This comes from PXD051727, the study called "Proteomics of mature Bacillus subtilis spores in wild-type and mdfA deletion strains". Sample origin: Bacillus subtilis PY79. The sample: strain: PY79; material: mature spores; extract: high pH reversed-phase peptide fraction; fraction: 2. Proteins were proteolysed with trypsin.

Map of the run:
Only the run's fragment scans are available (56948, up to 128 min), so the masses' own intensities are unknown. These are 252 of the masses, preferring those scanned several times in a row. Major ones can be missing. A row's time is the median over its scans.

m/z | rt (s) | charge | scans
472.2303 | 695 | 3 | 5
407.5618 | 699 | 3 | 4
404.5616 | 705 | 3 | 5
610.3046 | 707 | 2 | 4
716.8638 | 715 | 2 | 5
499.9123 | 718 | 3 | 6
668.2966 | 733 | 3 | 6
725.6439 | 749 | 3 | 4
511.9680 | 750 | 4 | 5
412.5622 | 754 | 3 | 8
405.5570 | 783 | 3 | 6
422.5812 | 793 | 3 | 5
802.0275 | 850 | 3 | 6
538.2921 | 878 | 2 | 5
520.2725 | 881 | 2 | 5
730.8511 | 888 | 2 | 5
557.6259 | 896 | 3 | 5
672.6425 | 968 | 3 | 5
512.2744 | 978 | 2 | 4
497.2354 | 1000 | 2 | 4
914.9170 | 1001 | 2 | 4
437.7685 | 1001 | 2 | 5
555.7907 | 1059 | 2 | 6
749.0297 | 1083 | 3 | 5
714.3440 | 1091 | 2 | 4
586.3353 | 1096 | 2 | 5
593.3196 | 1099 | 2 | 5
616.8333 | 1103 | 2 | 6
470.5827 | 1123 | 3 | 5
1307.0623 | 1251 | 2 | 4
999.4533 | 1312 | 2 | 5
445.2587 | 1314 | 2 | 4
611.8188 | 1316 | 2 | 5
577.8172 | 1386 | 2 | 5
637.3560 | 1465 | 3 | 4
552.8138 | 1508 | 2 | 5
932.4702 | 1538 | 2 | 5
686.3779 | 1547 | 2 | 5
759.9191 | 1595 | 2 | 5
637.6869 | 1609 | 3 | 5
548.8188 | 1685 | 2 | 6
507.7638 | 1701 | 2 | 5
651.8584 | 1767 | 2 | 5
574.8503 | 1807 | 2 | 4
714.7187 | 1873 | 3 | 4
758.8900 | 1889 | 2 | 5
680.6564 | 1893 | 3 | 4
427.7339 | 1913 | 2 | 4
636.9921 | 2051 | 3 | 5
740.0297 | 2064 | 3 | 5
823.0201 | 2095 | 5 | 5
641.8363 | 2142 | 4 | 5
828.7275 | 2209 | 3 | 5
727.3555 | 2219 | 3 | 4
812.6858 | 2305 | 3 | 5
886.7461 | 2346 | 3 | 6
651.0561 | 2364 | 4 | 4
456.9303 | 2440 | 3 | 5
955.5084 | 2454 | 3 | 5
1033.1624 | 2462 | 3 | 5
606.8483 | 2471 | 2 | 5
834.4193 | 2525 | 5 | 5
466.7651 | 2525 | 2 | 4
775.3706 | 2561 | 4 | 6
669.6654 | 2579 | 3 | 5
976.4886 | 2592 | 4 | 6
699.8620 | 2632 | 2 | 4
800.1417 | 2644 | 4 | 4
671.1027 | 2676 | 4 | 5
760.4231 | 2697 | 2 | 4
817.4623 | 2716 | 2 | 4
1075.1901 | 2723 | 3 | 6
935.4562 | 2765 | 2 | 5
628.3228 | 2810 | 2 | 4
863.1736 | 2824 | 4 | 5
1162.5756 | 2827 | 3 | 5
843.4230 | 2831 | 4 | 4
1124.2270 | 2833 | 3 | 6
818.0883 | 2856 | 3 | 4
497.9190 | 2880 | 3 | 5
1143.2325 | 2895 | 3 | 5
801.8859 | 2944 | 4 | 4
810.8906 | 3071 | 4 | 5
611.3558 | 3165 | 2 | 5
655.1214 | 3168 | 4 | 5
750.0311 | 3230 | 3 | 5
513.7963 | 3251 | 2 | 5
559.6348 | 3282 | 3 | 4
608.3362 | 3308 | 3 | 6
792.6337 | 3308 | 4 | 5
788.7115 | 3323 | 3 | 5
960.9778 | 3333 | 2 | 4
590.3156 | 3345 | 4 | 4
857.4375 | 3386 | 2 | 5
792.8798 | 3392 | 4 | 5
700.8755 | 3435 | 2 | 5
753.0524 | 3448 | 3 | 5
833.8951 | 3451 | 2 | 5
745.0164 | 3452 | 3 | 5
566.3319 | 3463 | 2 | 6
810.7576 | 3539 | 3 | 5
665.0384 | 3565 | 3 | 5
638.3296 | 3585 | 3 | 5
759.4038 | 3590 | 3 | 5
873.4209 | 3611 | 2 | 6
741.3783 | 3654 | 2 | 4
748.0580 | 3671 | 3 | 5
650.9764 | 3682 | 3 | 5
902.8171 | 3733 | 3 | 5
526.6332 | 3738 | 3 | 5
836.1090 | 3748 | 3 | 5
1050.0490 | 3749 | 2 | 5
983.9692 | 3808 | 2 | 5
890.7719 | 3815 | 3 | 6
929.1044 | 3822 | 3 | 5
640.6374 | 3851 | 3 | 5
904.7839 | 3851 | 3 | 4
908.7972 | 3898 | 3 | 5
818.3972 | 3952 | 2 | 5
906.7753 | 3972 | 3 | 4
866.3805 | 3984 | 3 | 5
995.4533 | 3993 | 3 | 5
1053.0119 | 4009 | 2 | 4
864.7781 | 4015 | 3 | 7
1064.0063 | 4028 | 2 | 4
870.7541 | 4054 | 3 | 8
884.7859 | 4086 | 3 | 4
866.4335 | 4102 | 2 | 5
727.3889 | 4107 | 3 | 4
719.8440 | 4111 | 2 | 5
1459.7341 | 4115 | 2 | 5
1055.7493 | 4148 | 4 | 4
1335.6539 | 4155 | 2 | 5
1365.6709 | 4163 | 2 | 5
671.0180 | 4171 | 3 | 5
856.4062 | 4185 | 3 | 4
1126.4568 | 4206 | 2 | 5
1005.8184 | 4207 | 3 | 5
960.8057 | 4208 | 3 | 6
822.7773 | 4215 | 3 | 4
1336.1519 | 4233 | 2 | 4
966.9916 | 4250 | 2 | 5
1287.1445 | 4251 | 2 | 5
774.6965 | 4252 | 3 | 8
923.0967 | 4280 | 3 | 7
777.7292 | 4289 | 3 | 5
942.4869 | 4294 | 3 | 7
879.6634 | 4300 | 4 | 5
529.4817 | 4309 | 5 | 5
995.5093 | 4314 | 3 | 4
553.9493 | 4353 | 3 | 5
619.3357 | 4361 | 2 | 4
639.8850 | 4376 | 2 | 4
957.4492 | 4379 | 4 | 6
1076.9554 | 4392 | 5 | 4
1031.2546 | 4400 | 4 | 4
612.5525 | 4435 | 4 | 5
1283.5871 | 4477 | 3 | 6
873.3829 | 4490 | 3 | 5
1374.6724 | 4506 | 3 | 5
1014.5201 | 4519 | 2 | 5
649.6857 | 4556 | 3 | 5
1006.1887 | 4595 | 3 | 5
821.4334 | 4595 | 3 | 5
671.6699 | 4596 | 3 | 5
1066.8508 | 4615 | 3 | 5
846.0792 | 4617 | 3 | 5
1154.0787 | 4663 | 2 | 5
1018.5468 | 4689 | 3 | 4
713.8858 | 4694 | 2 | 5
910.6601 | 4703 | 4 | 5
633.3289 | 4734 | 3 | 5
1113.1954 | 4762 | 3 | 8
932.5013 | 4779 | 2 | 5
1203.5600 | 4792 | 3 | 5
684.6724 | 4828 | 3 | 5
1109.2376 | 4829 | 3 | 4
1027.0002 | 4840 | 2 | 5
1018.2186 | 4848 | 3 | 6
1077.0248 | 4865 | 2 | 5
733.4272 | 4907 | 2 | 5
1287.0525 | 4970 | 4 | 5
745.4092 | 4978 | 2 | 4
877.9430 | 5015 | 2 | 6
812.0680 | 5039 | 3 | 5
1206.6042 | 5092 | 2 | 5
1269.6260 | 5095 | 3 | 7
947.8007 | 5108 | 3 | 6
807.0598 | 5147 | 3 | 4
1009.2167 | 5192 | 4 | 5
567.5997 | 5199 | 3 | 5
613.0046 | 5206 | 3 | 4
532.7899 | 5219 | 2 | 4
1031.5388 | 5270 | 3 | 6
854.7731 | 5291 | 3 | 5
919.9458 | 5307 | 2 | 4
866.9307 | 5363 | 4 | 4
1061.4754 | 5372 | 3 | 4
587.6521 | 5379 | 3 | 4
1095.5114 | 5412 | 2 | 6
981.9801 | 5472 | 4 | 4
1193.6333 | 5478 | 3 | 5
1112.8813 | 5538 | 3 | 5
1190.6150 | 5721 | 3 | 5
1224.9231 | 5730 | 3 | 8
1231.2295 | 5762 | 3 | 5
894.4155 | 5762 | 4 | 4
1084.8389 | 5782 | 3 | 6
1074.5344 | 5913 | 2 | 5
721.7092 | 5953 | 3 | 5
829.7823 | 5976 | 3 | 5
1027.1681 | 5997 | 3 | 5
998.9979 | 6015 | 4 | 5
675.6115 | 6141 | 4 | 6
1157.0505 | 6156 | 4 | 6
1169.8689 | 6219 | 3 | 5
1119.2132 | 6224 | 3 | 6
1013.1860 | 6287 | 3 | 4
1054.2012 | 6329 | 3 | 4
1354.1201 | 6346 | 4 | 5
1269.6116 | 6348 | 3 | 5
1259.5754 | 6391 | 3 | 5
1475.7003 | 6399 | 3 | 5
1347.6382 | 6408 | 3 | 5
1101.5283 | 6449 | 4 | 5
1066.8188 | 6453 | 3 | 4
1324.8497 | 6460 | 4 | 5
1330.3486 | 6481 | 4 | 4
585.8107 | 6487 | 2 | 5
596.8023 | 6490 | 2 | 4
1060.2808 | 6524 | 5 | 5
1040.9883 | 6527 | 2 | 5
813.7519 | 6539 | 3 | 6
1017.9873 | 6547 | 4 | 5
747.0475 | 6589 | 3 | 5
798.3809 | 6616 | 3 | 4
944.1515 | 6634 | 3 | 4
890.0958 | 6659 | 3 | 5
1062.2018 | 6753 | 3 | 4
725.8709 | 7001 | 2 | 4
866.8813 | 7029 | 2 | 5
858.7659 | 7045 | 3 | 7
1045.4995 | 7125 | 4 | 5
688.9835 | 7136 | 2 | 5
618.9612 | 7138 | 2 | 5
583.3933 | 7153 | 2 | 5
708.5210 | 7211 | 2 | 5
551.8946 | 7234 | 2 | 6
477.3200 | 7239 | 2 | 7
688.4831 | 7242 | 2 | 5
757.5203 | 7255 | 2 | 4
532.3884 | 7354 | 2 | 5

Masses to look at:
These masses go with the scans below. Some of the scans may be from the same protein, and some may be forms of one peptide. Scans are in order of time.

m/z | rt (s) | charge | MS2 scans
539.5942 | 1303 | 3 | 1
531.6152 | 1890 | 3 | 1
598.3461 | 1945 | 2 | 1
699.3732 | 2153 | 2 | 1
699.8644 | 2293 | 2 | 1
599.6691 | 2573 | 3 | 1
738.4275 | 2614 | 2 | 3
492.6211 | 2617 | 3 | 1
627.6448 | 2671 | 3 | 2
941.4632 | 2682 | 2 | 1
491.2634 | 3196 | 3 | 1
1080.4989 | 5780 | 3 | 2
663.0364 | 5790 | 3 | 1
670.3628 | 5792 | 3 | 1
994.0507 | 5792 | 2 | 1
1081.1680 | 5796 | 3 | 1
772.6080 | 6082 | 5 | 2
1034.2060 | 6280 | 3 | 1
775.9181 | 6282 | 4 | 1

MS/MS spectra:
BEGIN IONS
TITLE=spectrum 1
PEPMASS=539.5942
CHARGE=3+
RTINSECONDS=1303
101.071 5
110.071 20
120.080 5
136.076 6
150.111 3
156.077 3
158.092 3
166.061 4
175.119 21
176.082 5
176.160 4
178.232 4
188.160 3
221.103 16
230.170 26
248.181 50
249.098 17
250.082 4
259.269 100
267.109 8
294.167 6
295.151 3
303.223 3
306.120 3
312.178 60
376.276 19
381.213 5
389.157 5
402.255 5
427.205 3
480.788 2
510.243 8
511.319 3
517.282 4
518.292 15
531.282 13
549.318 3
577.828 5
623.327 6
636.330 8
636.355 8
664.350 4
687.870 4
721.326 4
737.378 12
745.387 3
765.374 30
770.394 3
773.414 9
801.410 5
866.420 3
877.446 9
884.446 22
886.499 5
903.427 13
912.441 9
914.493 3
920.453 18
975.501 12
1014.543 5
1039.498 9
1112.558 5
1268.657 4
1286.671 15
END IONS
Top candidate: (+229.16)-EHGTEFLM(+15.99)DHR [highly likely, 90%]
Annotated peaks:
| m/z | ion |
|---|---|
| 110.071 | imm H |
| 120.080 | imm F |
| 158.092 | y1-NH3 |
| 175.119 | y1 |
| 230.170 | whole tag |
| 294.167 | y2-H2O |
| 295.151 | y2-NH3 |
| 312.178 | y2 |
| 427.205 | y3 |
| 510.243 | y4-CH4SO |
| 623.327 | y5-CH4SO |
| 636.330 | b4-H2O |
| 765.374 | b5-H2O |
| 770.394 | y6-CH4SO |
| 912.441 | b6-H2O |

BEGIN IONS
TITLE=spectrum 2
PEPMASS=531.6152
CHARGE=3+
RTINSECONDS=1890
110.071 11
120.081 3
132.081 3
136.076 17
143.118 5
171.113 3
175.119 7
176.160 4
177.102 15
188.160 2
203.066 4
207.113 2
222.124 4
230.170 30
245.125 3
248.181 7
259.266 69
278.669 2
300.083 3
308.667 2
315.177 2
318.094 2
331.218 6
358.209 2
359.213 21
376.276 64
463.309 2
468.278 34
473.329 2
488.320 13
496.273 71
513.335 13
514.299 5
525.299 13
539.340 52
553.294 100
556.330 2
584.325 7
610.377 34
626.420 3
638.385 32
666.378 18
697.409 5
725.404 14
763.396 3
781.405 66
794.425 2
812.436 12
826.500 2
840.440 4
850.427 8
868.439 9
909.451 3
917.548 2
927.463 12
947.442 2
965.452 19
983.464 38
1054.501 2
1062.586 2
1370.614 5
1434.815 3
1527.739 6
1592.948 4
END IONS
Top candidate: (+229.16)-EHGLDSDAYK(+229.16) [almost certain, 99%]
Annotated peaks:
| m/z | ion |
|---|---|
| 110.071 | imm H |
| 136.076 | imm Y |
| 143.118 | internal GL-CO |
| 171.113 | internal GL |
| 203.066 | internal DS |
| 230.170 | whole tag |
| 300.083 | internal DSD-H2O |
| 318.094 | internal DSD |
| 331.218 | a1 |
| 359.213 | b1 |
| 376.276 | y1 |
| 468.278 | a2 |
| 496.273 | b2 |
| 525.299 | a3 |
| 539.340 | y2 |
| 553.294 | b3 |
| 610.377 | y3 |
| 638.385 | a4 |
| 666.378 | b4 |
| 725.404 | y4 |
| 763.396 | b5-H2O |
| 781.405 | b5 |
| 794.425 | y5-H2O |
| 812.436 | y5 |
| 840.440 | a6 |
| 850.427 | b6-H2O |
| 868.439 | b6 |
| 909.451 | y6-H2O |
| 927.463 | y6 |
| 965.452 | b7-H2O |
| 983.464 | b7 |
| 1054.501 | b8 |

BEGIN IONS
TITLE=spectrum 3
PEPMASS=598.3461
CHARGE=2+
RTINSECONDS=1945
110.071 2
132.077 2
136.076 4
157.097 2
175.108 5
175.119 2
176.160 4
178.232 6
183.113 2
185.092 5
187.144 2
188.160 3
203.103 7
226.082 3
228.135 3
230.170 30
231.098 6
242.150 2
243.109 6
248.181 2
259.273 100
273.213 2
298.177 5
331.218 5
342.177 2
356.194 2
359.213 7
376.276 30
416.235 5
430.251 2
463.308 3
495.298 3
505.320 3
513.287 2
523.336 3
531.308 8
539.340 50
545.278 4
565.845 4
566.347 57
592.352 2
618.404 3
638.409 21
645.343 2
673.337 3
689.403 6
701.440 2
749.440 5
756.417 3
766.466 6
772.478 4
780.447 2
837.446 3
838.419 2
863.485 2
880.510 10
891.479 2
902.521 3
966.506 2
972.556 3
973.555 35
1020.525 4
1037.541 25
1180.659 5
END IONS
Top candidate: TTINQVYK(+229.16) [almost certain, 99%]
Annotated peaks:
| m/z | ion |
|---|---|
| 136.076 | imm Y |
| 175.108 | a2 |
| 185.092 | b2-H2O |
| 203.103 | b2 |
| 230.170 | whole tag |
| 298.177 | b3-H2O |
| 342.177 | internal NQV |
| 356.194 | internal INQ |
| 376.276 | y1 |
| 539.340 | y2 |
| 638.409 | y3 |
| 749.440 | y4-NH3 |
| 766.466 | y4 |
| 863.485 | y5-NH3 |
| 880.510 | y5 |

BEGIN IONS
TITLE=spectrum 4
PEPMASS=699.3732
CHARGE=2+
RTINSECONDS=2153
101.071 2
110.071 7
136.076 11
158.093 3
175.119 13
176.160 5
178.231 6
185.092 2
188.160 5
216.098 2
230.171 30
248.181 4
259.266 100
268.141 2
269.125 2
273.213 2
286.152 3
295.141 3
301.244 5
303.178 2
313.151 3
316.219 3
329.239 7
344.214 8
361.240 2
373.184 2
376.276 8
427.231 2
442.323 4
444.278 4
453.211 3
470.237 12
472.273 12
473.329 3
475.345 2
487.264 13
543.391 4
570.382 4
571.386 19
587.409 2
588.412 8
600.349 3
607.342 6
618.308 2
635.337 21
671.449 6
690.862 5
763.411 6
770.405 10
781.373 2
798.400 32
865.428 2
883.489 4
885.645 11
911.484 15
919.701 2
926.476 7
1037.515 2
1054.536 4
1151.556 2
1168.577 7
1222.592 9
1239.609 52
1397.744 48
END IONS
Top candidate: (+229.16)-NQYYIPSQR [almost certain, 99%]
Annotated peaks:
| m/z | ion |
|---|---|
| 101.071 | imm Q |
| 136.076 | imm Y |
| 158.093 | y1-NH3 |
| 175.119 | y1 |
| 230.171 | whole tag |
| 286.152 | y2-NH3 |
| 295.141 | internal PSQ-H2O |
| 303.178 | y2 |
| 313.151 | internal PSQ |
| 316.219 | a1 |
| 344.214 | b1 |
| 373.184 | y3-NH3 |
| 444.278 | a2 |
| 470.237 | y4-NH3 |
| 472.273 | b2 |
| 487.264 | y4 |
| 600.349 | y5 |
| 607.342 | a3 |
| 618.308 | b3-NH3 |
| 635.337 | b3 |
| 690.862 | prec-NH3^2+ |
| 763.411 | y6 |
| 770.405 | a4 |
| 781.373 | b4-NH3 |
| 798.400 | b4 |
| 883.489 | a5 |
| 911.484 | b5 |
| 926.476 | y7 |
| 1037.515 | y8-NH3 |
| 1054.536 | y8 |
| 1397.744 | prec |

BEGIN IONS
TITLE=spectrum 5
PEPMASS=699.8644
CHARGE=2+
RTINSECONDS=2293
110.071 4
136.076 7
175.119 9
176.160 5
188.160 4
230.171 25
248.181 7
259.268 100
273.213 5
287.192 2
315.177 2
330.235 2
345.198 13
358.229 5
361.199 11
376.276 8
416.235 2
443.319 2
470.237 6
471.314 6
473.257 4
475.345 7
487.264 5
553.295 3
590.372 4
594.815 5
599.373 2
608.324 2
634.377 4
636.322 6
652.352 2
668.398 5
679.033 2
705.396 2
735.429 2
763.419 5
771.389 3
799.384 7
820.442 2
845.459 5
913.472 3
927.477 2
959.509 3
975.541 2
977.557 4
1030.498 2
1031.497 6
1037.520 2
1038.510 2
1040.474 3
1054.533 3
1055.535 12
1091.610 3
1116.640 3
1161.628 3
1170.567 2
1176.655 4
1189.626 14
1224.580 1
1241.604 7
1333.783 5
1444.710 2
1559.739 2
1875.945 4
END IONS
Against scan 4, this peptide measures about 0.98 Da heavier. Recurring here: that scan's y1, y4 and y8. Shifted by that mass: scan 4's b1 to 345.198, b2 to 473.257, b3 to 636.322, b4 to 799.384.
Top candidate: (+229.16)-N(+0.98)QYYIPSQR [almost certain, 99%]
Annotated peaks:
| m/z | ion |
|---|---|
| 136.076 | imm Y |
| 175.119 | y1 |
| 230.171 | whole tag |
| 345.198 | b1 |
| 470.237 | y4-NH3 |
| 473.257 | b2 |
| 487.264 | y4 |
| 608.324 | a3 |
| 636.322 | b3 |
| 771.389 | a4 |
| 799.384 | b4 |
| 1054.533 | y8 |

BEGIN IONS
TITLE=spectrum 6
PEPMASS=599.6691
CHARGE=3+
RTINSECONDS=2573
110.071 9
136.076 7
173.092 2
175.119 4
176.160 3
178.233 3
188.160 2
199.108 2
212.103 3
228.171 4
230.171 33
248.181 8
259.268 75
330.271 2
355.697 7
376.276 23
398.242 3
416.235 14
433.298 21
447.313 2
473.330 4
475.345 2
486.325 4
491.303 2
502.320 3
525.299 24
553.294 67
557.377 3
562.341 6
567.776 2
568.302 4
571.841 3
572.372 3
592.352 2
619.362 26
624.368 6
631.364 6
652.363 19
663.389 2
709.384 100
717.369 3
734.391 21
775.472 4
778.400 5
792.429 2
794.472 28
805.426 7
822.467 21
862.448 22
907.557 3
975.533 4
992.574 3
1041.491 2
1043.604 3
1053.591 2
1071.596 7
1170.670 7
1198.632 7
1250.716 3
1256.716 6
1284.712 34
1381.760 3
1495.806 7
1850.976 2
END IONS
Top candidate: (+229.16)-GEHVGLIGAN(+0.98)GEGK(+229.16) [almost certain, 99%]
Annotated peaks:
| m/z | ion |
|---|---|
| 110.071 | imm H |
| 230.171 | whole tag |
| 376.276 | y1 |
| 416.235 | b2 |
| 433.298 | y2 |
| 525.299 | a3 |
| 553.294 | b3 |
| 562.341 | y3 |
| 619.362 | y4 |
| 624.368 | a4 |
| 652.363 | b4 |
| 709.384 | b5 |
| 717.369 | y5-NH3 |
| 734.391 | y5 |
| 794.472 | a6 |
| 805.426 | y6 |
| 822.467 | b6 |
| 862.448 | y7 |
| 975.533 | y8 |
| 992.574 | b8 |
| 1071.596 | y9-NH3 |
| 1381.760 | y12 |

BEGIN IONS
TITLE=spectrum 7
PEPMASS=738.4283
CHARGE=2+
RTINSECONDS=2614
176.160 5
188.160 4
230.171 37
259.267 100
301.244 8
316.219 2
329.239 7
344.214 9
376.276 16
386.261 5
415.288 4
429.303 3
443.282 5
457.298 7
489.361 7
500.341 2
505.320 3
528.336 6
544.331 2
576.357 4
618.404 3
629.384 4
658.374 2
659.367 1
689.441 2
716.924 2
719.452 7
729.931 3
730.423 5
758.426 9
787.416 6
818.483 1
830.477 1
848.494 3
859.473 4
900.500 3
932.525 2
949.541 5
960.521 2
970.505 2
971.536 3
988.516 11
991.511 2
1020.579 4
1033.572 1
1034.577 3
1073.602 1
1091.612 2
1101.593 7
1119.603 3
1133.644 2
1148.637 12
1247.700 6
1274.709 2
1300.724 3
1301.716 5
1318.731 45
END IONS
Top candidate: (+229.16)-NVTNELAEK(+229.16) [almost certain, 99%]
Annotated peaks:
| m/z | ion |
|---|---|
| 230.171 | whole tag |
| 316.219 | a1 |
| 344.214 | b1 |
| 376.276 | y1 |
| 415.288 | a2 |
| 443.282 | b2 |
| 505.320 | y2 |
| 544.331 | b3 |
| 576.357 | y3 |
| 658.374 | b4 |
| 689.441 | y4 |
| 787.416 | b5 |
| 818.483 | y5 |
| 900.500 | b6 |
| 932.525 | y6 |
| 971.536 | b7 |
| 1033.572 | y7 |

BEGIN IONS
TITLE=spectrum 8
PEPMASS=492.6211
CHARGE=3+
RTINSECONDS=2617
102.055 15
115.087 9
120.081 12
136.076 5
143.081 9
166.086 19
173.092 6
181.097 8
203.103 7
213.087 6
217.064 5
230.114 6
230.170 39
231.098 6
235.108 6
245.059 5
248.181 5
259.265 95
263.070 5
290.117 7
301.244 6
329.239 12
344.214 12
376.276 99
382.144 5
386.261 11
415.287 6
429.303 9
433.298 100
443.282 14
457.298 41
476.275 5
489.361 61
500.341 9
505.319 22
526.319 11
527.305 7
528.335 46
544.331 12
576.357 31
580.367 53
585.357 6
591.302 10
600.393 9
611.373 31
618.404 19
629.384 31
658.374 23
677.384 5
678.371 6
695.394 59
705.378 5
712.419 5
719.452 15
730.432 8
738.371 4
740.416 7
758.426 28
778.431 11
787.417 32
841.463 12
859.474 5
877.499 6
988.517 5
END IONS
The same neutral mass as scan 7, at another charge and at about the same time. Recurring here: that scan's b1, b2, b3, b4, b5, y1, y2 and y3.
Top candidate: (+229.16)-NVTNELAEK(+229.16) [almost certain, 99%]
Annotated peaks:
| m/z | ion |
|---|---|
| 102.055 | imm E |
| 230.170 | whole tag |
| 344.214 | b1 |
| 376.276 | y1 |
| 415.287 | a2 |
| 443.282 | b2 |
| 505.319 | y2 |
| 526.319 | b3-H2O |
| 527.305 | b3-NH3 |
| 544.331 | b3 |
| 576.357 | y3 |
| 658.374 | b4 |
| 787.417 | b5 |
Probably co-isolated: (+229.16)-VGAATETELK(+229.16) (3+), giving b2 386.261, b3 457.298, y2 489.361, b4 528.335, y3 618.404, b5 629.384, y4 719.452, b6 758.426, b7 859.474, b8 988.517

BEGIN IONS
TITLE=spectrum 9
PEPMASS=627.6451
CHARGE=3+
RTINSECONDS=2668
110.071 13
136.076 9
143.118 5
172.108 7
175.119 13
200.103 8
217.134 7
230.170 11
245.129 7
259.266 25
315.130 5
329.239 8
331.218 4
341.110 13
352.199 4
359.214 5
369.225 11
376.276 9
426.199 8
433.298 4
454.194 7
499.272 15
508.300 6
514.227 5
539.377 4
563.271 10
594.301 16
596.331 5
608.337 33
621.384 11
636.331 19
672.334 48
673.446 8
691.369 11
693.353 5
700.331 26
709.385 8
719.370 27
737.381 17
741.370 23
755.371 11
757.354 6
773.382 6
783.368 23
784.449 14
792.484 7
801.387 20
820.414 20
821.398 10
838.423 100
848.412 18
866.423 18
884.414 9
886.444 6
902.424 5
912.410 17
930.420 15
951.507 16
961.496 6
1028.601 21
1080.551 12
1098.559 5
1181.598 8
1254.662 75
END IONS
Top candidate: (+229.16)-EM(+15.99)GHTELPFYQQR [almost certain, 99%]
Annotated peaks:
| m/z | ion |
|---|---|
| 110.071 | imm H |
| 136.076 | imm Y |
| 175.119 | y1 |
| 230.170 | whole tag |
| 331.218 | a1 |
| 359.214 | b1 |
| 499.272 | b3-CH4SO |
| 563.271 | b3 |
| 594.301 | y4 |
| 636.331 | b4-CH4SO |
| 672.334 | a4 |
| 700.331 | b4 |
| 737.381 | b5-CH4SO |
| 741.370 | y5 |
| 783.368 | b5-H2O |
| 821.398 | y6-NH3 |
| 838.423 | y6 |
| 866.423 | b6-CH4SO |
| 902.424 | a6 |
| 912.410 | b6-H2O |
| 930.420 | b6 |
| 951.507 | y7 |
| 1080.551 | y8 |
| 1181.598 | y9 |

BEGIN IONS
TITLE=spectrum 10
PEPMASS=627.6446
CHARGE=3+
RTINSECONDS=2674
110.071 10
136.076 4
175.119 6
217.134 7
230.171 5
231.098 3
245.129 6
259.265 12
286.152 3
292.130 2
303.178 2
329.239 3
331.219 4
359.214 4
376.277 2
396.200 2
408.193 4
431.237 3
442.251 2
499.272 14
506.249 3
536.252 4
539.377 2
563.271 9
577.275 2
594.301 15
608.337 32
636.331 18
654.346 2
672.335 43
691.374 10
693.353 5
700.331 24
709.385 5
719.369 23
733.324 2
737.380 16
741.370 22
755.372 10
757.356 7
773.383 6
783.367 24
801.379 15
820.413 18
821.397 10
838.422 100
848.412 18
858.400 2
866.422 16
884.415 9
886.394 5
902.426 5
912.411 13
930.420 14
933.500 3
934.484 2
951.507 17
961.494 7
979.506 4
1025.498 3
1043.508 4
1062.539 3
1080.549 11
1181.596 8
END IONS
The same precursor as scan 9 and at about the same time. Recurring here: scan 9's b6, y1, y4, y5, y6, y7, y8 and y9.
Top candidate: (+229.16)-EM(+15.99)GHTELPFYQQR [almost certain, 99%]
Annotated peaks:
| m/z | ion |
|---|---|
| 110.071 | imm H |
| 136.076 | imm Y |
| 175.119 | y1 |
| 217.134 | internal PF-CO |
| 230.171 | whole tag |
| 231.098 | internal TE |
| 245.129 | internal PF |
| 286.152 | y2-NH3 |
| 292.130 | internal YQ |
| 303.178 | y2 |
| 331.219 | a1 |
| 359.214 | b1 |
| 408.193 | internal PFY |
| 431.237 | y3 |
| 442.251 | b2-CH4SO |
| 499.272 | b3-CH4SO |
| 506.249 | b2 |
| 536.252 | internal PFYQ |
| 563.271 | b3 |
| 577.275 | y4-NH3 |
| 594.301 | y4 |
| 636.331 | b4-CH4SO |
| 672.335 | a4 |
| 700.331 | b4 |
| 737.380 | b5-CH4SO |
| 741.370 | y5 |
| 773.383 | a5 |
| 783.367 | b5-H2O |
| 801.379 | b5 |
| 821.397 | y6-NH3 |
| 838.422 | y6 |
| 866.422 | b6-CH4SO |
| 902.426 | a6 |
| 912.411 | b6-H2O |
| 930.420 | b6 |
| 934.484 | y7-NH3 |
| 951.507 | y7 |
| 979.506 | b7-CH4SO |
| 1025.498 | b7-H2O |
| 1043.508 | b7 |
| 1062.539 | y8-H2O |
| 1080.549 | y8 |
| 1181.596 | y9 |

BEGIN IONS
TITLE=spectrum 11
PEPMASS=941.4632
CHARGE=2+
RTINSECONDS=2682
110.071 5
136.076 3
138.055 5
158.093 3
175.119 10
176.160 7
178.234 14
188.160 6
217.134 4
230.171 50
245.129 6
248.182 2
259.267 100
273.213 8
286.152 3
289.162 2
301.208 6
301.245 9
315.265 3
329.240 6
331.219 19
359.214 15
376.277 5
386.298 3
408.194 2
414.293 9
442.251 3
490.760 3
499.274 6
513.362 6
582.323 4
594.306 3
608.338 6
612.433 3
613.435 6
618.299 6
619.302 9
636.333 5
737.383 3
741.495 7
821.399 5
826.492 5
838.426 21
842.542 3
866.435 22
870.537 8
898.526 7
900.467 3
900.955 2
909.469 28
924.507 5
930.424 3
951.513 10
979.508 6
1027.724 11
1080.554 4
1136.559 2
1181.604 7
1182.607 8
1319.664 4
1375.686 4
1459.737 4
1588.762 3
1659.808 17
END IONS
Top candidate: (+229.16)-EM(+15.99)GHTELPFYQQR selected as M+1 [almost certain, 99%]
Annotated peaks:
| m/z | ion |
|---|---|
| 110.071 | imm H |
| 136.076 | imm Y |
| 158.093 | y1-NH3 |
| 175.119 | y1 |
| 230.171 | whole tag |
| 286.152 | y2-NH3 |
| 331.219 | a1 |
| 359.214 | b1 |
| 408.194 | internal PFY |
| 442.251 | b2-CH4SO |
| 499.274 | b3-CH4SO |
| 594.306 | y4 |
| 636.333 | b4-CH4SO |
| 737.383 | b5-CH4SO |
| 821.399 | y6-NH3 |
| 838.426 | y6 |
| 930.424 | b6 |
| 951.513 | y7 |
| 979.508 | b7-CH4SO |
| 1080.554 | y8 |
| 1181.604 | y9 |
| 1182.607 | y9 M+1 |
| 1375.686 | y11 |

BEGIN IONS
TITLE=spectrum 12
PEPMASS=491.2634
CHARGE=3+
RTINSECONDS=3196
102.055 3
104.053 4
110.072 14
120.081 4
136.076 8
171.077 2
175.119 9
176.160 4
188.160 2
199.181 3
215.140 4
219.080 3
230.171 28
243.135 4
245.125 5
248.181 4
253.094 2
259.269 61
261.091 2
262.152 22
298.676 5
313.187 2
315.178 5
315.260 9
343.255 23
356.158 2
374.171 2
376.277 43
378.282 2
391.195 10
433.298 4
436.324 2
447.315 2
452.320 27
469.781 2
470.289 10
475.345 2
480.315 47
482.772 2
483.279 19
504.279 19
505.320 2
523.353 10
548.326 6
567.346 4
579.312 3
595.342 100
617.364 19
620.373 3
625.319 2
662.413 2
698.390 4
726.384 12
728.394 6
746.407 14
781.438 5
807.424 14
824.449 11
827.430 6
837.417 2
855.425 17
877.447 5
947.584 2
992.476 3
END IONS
Top candidate: (+229.16)-IHDMELLESR [almost certain, 99%]
Annotated peaks:
| m/z | ion |
|---|---|
| 102.055 | imm E |
| 104.053 | imm M |
| 110.072 | imm H |
| 175.119 | y1 |
| 215.140 | internal EL-CO |
| 230.171 | whole tag |
| 243.135 | internal EL |
| 245.125 | y2-NH3 |
| 253.094 | internal HD |
| 261.091 | internal ME |
| 262.152 | y2 |
| 315.260 | a1 |
| 343.255 | b1 |
| 374.171 | y3-NH3 |
| 391.195 | y3 |
| 452.320 | a2 |
| 480.315 | b2 |
| 504.279 | y4 |
| 567.346 | a3 |
| 595.342 | b3 |
| 617.364 | y5 |
| 698.390 | a4 |
| 726.384 | b4 |
| 728.394 | y6-H2O |
| 746.407 | y6 |
| 827.430 | a5 |
| 837.417 | b5-H2O |
| 855.425 | b5 |
| 877.447 | y7 |
| 992.476 | y8 |

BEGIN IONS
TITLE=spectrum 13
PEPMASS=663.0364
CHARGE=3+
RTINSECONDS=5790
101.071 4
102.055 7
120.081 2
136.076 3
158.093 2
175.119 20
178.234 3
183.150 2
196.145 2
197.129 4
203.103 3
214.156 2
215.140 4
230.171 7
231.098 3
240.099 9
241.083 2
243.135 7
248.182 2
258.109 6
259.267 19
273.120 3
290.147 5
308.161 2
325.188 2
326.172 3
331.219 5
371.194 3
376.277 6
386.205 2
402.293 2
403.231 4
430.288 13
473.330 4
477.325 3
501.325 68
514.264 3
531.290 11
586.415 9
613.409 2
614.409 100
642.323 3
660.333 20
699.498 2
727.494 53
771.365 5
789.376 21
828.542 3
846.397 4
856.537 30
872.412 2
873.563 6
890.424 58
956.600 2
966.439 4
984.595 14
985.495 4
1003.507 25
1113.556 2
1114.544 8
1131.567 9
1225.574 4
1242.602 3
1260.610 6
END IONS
Top candidate: (+229.16)-TVAILEQLTEEQLDR [almost certain, 99%]
Annotated peaks:
| m/z | ion |
|---|---|
| 101.071 | imm Q |
| 102.055 | imm E |
| 158.093 | y1-NH3 |
| 175.119 | y1 |
| 197.129 | internal LT-H2O |
| 203.103 | internal TE-CO |
| 215.140 | internal LT |
| 230.171 | whole tag |
| 231.098 | internal TE |
| 240.099 | internal EQ-H2O |
| 243.135 | internal LE |
| 258.109 | internal EQ |
| 273.120 | y2-NH3 |
| 290.147 | y2 |
| 331.219 | b1 |
| 371.194 | internal LEQ |
| 386.205 | y3-NH3 |
| 402.293 | a2 |
| 403.231 | y3 |
| 430.288 | b2 |
| 473.330 | a3 |
| 501.325 | b3 |
| 514.264 | y4-NH3 |
| 531.290 | y4 |
| 586.415 | a4 |
| 614.409 | b4 |
| 642.323 | y5-H2O |
| 660.333 | y5 |
| 699.498 | a5 |
| 727.494 | b5 |
| 771.365 | y6-H2O |
| 789.376 | y6 |
| 828.542 | a6 |
| 856.537 | b6 |
| 872.412 | y7-H2O |
| 890.424 | y7 |
| 956.600 | a7 |
| 984.595 | b7 |
| 985.495 | y8-H2O |
| 1003.507 | y8 |
| 1113.556 | y9-H2O |
| 1114.544 | y9-NH3 |
| 1131.567 | y9 |
| 1242.602 | y10-H2O |
| 1260.610 | y10 |

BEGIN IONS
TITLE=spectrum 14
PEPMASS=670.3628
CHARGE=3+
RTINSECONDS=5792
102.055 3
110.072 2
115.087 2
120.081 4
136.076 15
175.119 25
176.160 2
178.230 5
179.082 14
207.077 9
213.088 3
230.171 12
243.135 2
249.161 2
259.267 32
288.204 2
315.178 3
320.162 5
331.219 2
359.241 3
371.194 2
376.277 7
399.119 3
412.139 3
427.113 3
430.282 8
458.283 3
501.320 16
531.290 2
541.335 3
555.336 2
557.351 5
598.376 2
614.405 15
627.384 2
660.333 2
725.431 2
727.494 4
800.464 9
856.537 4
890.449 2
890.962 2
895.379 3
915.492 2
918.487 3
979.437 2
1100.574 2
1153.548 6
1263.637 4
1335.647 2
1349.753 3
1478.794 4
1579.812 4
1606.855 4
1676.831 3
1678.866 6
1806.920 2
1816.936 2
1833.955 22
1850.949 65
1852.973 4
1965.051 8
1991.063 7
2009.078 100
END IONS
Against scan 13, the neutral mass is about 21.98 Da heavier. Shared peaks include that scan's b1, b3, b4, b5, b6, y1, y4 and y5. Moved by the same mass: that scan's y9 to 1153.548.
Top candidate: (+229.16)-TVAILEQLTEEQLDR with a sodium ion in place of a proton (+21.982 Da); the site is not settled [highly likely, 90%]
Annotated peaks:
| m/z | ion |
|---|---|
| 102.055 | imm E |
| 175.119 | y1 |
| 230.171 | whole tag |
| 331.219 | b1 |
| 371.194 | internal LEQ |
| 501.320 | b3 |
| 531.290 | y4 |
| 614.405 | b4 |
| 660.333 | y5 |
| 727.494 | b5 |
| 856.537 | b6 |
| 895.379 | y7-NH3 |
| 1153.548 | y9 |
| 1349.753 | b10 |
| 1478.794 | b11 |
| 1606.855 | b12 |
| 1678.866 | y14 |
| 2009.078 | prec |

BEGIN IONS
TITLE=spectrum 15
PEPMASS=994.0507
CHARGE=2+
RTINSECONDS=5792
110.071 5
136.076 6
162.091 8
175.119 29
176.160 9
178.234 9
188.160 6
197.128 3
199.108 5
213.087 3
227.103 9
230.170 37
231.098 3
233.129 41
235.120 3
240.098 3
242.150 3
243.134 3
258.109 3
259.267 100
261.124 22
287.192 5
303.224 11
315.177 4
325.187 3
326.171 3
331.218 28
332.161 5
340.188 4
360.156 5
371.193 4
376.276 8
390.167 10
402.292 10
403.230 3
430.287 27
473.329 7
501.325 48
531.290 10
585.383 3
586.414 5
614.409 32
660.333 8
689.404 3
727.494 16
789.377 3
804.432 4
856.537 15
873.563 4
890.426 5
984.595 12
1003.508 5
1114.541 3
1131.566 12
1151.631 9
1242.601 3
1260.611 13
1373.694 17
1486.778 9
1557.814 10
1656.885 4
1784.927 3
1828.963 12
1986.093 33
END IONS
The same neutral mass as scan 13, at another charge and at about the same time. The peaks in common include that scan's y3, y4, y5, y6, y7, y8, y9 and y10.
Top candidate: (+229.16)-TVAILEQLTEEQLDR [almost certain, 99%]
Annotated peaks:
| m/z | ion |
|---|---|
| 175.119 | y1 |
| 213.087 | internal TE-H2O |
| 230.170 | whole tag |
| 231.098 | internal TE |
| 240.098 | internal EQ-H2O |
| 242.150 | internal QL |
| 243.134 | internal LE |
| 258.109 | internal EQ |
| 303.224 | a1 |
| 331.218 | b1 |
| 371.193 | internal LEQ |
| 402.292 | a2 |
| 403.230 | y3 |
| 430.287 | b2 |
| 473.329 | a3 |
| 501.325 | b3 |
| 531.290 | y4 |
| 586.414 | a4 |
| 614.409 | b4 |
| 660.333 | y5 |
| 727.494 | b5 |
| 789.377 | y6 |
| 856.537 | b6 |
| 890.426 | y7 |
| 984.595 | b7 |
| 1003.508 | y8 |
| 1114.541 | y9-NH3 |
| 1131.566 | y9 |
| 1242.601 | y10-H2O |
| 1260.611 | y10 |
| 1373.694 | y11 |
| 1486.778 | y12 |
| 1557.814 | y13 |
| 1656.885 | y14 |

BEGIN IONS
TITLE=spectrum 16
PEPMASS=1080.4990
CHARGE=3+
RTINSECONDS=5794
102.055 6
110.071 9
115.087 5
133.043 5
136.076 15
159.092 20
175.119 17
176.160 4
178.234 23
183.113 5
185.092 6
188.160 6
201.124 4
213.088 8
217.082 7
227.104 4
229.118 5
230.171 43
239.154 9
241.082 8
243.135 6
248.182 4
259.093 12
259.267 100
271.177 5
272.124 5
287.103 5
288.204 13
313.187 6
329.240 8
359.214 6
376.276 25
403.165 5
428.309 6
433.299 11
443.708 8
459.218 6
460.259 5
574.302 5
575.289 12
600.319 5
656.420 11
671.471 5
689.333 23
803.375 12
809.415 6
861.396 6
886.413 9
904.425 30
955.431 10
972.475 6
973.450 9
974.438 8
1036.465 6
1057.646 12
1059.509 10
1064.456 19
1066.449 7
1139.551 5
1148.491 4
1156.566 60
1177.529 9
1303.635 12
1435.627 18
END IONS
Top candidate: (+229.16)-ETN(+0.98)NNTC(+57.02)IEEVWSEFPSYTQYEIR [more likely than not, 75%]; or (+229.16)-ETNN(+0.98)NTC(+57.02)IEEVWSEFPSYTQYEIR [less likely, 20%]
The fragments leave the site open.
Annotated peaks (top candidate):
| m/z | ion |
|---|---|
| 102.055 | imm E |
| 133.043 | imm C(cam) |
| 136.076 | imm Y |
| 159.092 | imm W |
| 175.119 | y1 |
| 185.092 | internal PS |
| 201.124 | internal EV-CO |
| 217.082 | internal TN(+0.98) |
| 229.118 | internal EV |
| 230.171 | whole tag |
| 241.082 | internal EE-H2O |
| 243.135 | internal IE |
| 259.093 | internal EE |
| 271.177 | y2-NH3 |
| 288.204 | y2 |
| 359.214 | b1 |
| 403.165 | internal C(+57.02)IE |
| 460.259 | b2 |
| 575.289 | b3 |
| 689.333 | b4 |
| 803.375 | b5 |
| 809.415 | y6 |
| 886.413 | b6-H2O |
| 904.425 | b6 |
| 972.475 | y7 |
| 1036.465 | a7 |
| 1059.509 | y8 |
| 1064.456 | b7 |
| 1139.551 | y9-NH3 |
| 1156.566 | y9 |
| 1177.529 | b8 |
| 1303.635 | y10 |
| 1435.627 | b10 |

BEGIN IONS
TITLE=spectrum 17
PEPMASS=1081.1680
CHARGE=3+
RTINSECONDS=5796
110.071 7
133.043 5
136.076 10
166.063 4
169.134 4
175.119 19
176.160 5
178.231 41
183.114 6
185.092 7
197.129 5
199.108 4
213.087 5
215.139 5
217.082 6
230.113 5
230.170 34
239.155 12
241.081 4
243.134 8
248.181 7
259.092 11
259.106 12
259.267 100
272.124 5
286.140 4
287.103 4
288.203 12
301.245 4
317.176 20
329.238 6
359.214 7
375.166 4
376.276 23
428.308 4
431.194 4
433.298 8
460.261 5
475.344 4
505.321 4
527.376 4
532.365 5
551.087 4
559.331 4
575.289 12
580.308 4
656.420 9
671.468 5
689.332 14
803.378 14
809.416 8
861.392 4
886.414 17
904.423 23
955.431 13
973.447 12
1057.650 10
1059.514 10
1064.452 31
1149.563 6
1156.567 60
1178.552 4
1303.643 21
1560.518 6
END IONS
Top candidate: (+229.16)-ETN(+0.98)NNTC(+57.02)IEEVWSEFPSYTQYEIR selected as M+2 [highly likely, 85%]; or something unlisted [less likely, 15%]
Annotated peaks:
| m/z | ion |
|---|---|
| 133.043 | imm C(cam) |
| 136.076 | imm Y |
| 175.119 | y1 |
| 230.170 | whole tag |
| 288.203 | y2 |
| 359.214 | b1 |
| 460.261 | b2 |
| 575.289 | b3 |
| 580.308 | y4 |
| 689.332 | b4 |
| 803.378 | b5 |
| 809.416 | y6 |
| 886.414 | b6-H2O |
| 904.423 | b6 |
| 1059.514 | y8 |
| 1064.452 | b7 |
| 1156.567 | y9 |
| 1303.643 | y10 |

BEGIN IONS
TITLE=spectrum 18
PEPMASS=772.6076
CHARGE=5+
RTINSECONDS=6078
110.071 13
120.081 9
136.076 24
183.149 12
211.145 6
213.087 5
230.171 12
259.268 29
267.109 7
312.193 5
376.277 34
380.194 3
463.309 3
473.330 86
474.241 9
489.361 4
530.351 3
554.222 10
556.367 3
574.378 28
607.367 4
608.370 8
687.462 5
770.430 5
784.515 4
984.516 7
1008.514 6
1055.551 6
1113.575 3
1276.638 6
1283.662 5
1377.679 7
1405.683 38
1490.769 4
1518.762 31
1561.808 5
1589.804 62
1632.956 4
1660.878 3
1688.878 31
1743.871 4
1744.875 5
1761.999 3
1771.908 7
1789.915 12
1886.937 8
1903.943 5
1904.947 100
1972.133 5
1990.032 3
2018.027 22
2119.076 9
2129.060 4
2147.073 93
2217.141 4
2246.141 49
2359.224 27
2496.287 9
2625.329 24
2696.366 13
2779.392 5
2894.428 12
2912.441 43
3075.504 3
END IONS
Top candidate: (+229.16)-EDERSPLGYELAVTDIEVIHEATDYPITPK(+229.16) [almost certain, 99%]
Annotated peaks:
| m/z | ion |
|---|---|
| 110.071 | imm H |
| 136.076 | imm Y |
| 183.149 | internal PL-CO |
| 211.145 | internal PL |
| 230.171 | whole tag |
| 267.109 | internal HE |
| 312.193 | internal PIT |
| 376.277 | y1 |
| 380.194 | b4^2+ |
| 473.330 | y2 |
| 474.241 | b2 |
| 556.367 | y3-H2O |
| 574.378 | y3 |
| 687.462 | y4 |
| 784.515 | y5 |
| 1113.575 | b8 |
| 1276.638 | b9 |
| 1377.679 | a10 |
| 1405.683 | b10 |
| 1490.769 | a11 |
| 1518.762 | b11 |
| 1561.808 | a12 |
| 1589.804 | b12 |
| 1660.878 | a13 |
| 1688.878 | b13 |
| 1771.908 | b14-H2O |
| 1789.915 | b14 |
| 1886.937 | b15-H2O |
| 1904.947 | b15 |
| 1990.032 | a16 |
| 2018.027 | b16 |
| 2119.076 | a17 |
| 2129.060 | b17-H2O |
| 2147.073 | b17 |
| 2246.141 | b18 |
| 2359.224 | b19 |
| 2496.287 | b20 |
| 2625.329 | b21 |
| 2696.366 | b22 |
| 2779.392 | b23-H2O |
| 2894.428 | b24-H2O |
| 2912.441 | b24 |
| 3075.504 | b25 |

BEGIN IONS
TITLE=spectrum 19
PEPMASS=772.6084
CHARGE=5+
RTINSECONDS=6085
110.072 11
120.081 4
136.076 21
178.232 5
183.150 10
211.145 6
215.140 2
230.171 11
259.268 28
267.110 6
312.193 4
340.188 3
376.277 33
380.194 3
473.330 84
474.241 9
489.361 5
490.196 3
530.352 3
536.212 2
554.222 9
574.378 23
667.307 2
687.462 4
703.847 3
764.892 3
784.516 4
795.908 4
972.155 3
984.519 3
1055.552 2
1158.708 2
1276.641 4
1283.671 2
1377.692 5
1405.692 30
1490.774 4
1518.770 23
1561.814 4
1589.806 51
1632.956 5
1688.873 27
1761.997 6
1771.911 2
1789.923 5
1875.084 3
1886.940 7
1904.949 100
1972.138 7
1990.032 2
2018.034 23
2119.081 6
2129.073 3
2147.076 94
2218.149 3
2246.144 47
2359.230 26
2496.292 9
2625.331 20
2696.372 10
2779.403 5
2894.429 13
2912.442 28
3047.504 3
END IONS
Same precursor as scan 18 and at about the same time. The peaks in common include that scan's b21, b22, b24, y1, y2, y3, y4 and y5.
Top candidate: (+229.16)-EDERSPLGYELAVTDIEVIHEATDYPITPK(+229.16) [almost certain, 99%]
Annotated peaks:
| m/z | ion |
|---|---|
| 110.072 | imm H |
| 136.076 | imm Y |
| 183.150 | internal PL-CO |
| 211.145 | internal PL |
| 215.140 | internal IT |
| 230.171 | whole tag |
| 267.110 | internal HE |
| 312.193 | internal PIT |
| 376.277 | y1 |
| 380.194 | b4^2+ |
| 473.330 | y2 |
| 474.241 | b2 |
| 574.378 | y3 |
| 687.462 | y4 |
| 784.516 | y5 |
| 1276.641 | b9 |
| 1283.671 | y21-NH3^2+ |
| 1377.692 | a10 |
| 1405.692 | b10 |
| 1490.774 | a11 |
| 1518.770 | b11 |
| 1561.814 | a12 |
| 1589.806 | b12 |
| 1688.873 | b13 |
| 1771.911 | b14-H2O |
| 1789.923 | b14 |
| 1886.940 | b15-H2O |
| 1904.949 | b15 |
| 1990.032 | a16 |
| 2018.034 | b16 |
| 2119.081 | a17 |
| 2129.073 | b17-H2O |
| 2147.076 | b17 |
| 2218.149 | a18 |
| 2246.144 | b18 |
| 2359.230 | b19 |
| 2496.292 | b20 |
| 2625.331 | b21 |
| 2696.372 | b22 |
| 2779.403 | b23-H2O |
| 2894.429 | b24-H2O |
| 2912.442 | b24 |

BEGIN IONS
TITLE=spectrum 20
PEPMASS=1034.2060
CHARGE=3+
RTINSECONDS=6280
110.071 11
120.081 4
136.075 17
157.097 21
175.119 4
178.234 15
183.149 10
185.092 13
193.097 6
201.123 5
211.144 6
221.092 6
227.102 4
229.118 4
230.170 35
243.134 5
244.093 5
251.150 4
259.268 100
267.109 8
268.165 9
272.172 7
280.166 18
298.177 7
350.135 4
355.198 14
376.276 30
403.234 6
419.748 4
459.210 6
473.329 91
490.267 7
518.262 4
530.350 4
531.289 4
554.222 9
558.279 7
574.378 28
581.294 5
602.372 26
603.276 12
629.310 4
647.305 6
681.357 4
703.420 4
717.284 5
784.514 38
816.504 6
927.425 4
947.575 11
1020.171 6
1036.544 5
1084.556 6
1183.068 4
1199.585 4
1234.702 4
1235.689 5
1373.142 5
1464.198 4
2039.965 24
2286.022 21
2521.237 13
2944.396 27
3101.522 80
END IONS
Relative to scan 18, the neutral mass is about 758.41 Da lighter. Recurring here: that scan's y1, y2, y3 and y5.
Top candidate: SPLGYELAVTDIEVIHEATDYPITPK(+229.16) [highly likely, 90%]
Annotated peaks:
| m/z | ion |
|---|---|
| 110.071 | imm H |
| 136.075 | imm Y |
| 157.097 | a2 |
| 185.092 | b2 |
| 230.170 | whole tag |
| 268.165 | internal PLG |
| 280.166 | b3-H2O |
| 298.177 | b3 |
| 350.135 | internal GYE |
| 355.198 | b4 |
| 376.276 | y1 |
| 459.210 | internal TDIE |
| 473.329 | y2 |
| 490.267 | a5 |
| 518.262 | b5 |
| 574.378 | y3 |
| 647.305 | b6 |
| 784.514 | y5 |
| 947.575 | y6 |

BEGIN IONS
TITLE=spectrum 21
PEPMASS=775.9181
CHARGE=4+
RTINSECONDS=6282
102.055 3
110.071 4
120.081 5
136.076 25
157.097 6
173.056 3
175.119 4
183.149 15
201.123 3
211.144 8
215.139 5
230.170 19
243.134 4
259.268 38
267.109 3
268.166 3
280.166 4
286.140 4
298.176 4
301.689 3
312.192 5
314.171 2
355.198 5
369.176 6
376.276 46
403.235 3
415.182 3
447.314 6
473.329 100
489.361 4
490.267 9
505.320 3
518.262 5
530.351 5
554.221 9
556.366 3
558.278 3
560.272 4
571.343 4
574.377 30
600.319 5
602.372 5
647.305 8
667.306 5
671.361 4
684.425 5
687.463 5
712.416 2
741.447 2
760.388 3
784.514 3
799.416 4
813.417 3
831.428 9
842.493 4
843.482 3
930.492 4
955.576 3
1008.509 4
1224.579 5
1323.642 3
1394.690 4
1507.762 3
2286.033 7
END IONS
The same neutral mass as scan 20, in a different charge state and at about the same time. The peaks in common include scan 20's b3, b4, b5, b6, y1, y2, y3 and y5.
Top candidate: SPLGYELAVTDIEVIHEATDYPITPK(+229.16) [highly likely, 90%]
Annotated peaks:
| m/z | ion |
|---|---|
| 102.055 | imm E |
| 110.071 | imm H |
| 136.076 | imm Y |
| 157.097 | a2 |
| 183.149 | internal PL-CO |
| 201.123 | internal VT |
| 211.144 | internal PL |
| 215.139 | internal IT |
| 230.170 | whole tag |
| 243.134 | internal EL |
| 267.109 | internal HE |
| 268.166 | internal PLG |
| 280.166 | b3-H2O |
| 298.176 | b3 |
| 312.192 | internal PIT |
| 314.171 | internal ELA |
| 355.198 | b4 |
| 376.276 | y1 |
| 473.329 | y2 |
| 490.267 | a5 |
| 518.262 | b5 |
| 556.366 | y3-H2O |
| 560.272 | internal PLGYE |
| 574.377 | y3 |
| 647.305 | b6 |
| 687.463 | y4 |
| 760.388 | b7 |
| 784.514 | y5 |
| 813.417 | b8-H2O |
| 831.428 | b8 |
| 930.492 | b9 |

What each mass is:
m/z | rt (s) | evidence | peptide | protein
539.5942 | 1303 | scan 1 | (+229.16)-EHGTEFLM(+15.99)DHR | asnS
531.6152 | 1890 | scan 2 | (+229.16)-EHGLDSDAYK(+229.16) | asnS
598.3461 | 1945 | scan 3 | TTINQVYK(+229.16) | asnS
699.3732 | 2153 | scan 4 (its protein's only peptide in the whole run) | (+229.16)-NQYYIPSQR | yaaC (rests on one peptide)
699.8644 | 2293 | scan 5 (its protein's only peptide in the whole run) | (+229.16)-N(+0.98)QYYIPSQR | yaaC (rests on one peptide)
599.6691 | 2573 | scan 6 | (+229.16)-GEHVGLIGAN(+0.98)GEGK(+229.16) | ettM
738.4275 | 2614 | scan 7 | (+229.16)-NVTNELAEK(+229.16) | yjoA
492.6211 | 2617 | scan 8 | (+229.16)-NVTNELAEK(+229.16) | yjoA
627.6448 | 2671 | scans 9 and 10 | (+229.16)-EM(+15.99)GHTELPFYQQR | yjoA
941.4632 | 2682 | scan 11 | (+229.16)-EM(+15.99)GHTELPFYQQR selected as M+1 | yjoA
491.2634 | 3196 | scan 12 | (+229.16)-IHDMELLESR | asnS
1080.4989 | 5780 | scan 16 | (+229.16)-ETN(+0.98)NNTC(+57.02)IEEVWSEFPSYTQYEIR (site uncertain) | ettM
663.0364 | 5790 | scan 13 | (+229.16)-TVAILEQLTEEQLDR | yjoA
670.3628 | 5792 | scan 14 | (+229.16)-TVAILEQLTEEQLDR with a sodium ion in place of a proton (+21.982 Da); the site is not settled | yjoA
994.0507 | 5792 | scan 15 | (+229.16)-TVAILEQLTEEQLDR | yjoA
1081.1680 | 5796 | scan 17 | (+229.16)-ETN(+0.98)NNTC(+57.02)IEEVWSEFPSYTQYEIR selected as M+2 | ettM
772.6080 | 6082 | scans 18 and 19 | (+229.16)-EDERSPLGYELAVTDIEVIHEATDYPITPK(+229.16) | asnS
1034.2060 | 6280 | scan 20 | SPLGYELAVTDIEVIHEATDYPITPK(+229.16) | asnS
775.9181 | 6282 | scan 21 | SPLGYELAVTDIEVIHEATDYPITPK(+229.16) | asnS

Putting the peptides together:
- Scans 1, 2, 3, 12, 18, 19, 20 and 21: 6 peptides of Asparagine--tRNA ligase (asnS, P39772). These scans cover residues 3-10, 77-117, 361-370 and 373-382 of its 430 residues.
- Scans 6, 16 and 17: 2 peptides of ABC-F family ATP-binding cassette domain-containing protein (ettM, A0AC62A1B7). These scans cover residues 29-42 and 398-421 of its 518 residues.
- Scans 7, 8, 9, 10, 11, 13, 14 and 15: 3 peptides of Uncharacterized protein YjoA (yjoA, O34334). These scans cover residues 16-24, 89-103 and 141-153 of its 154 residues.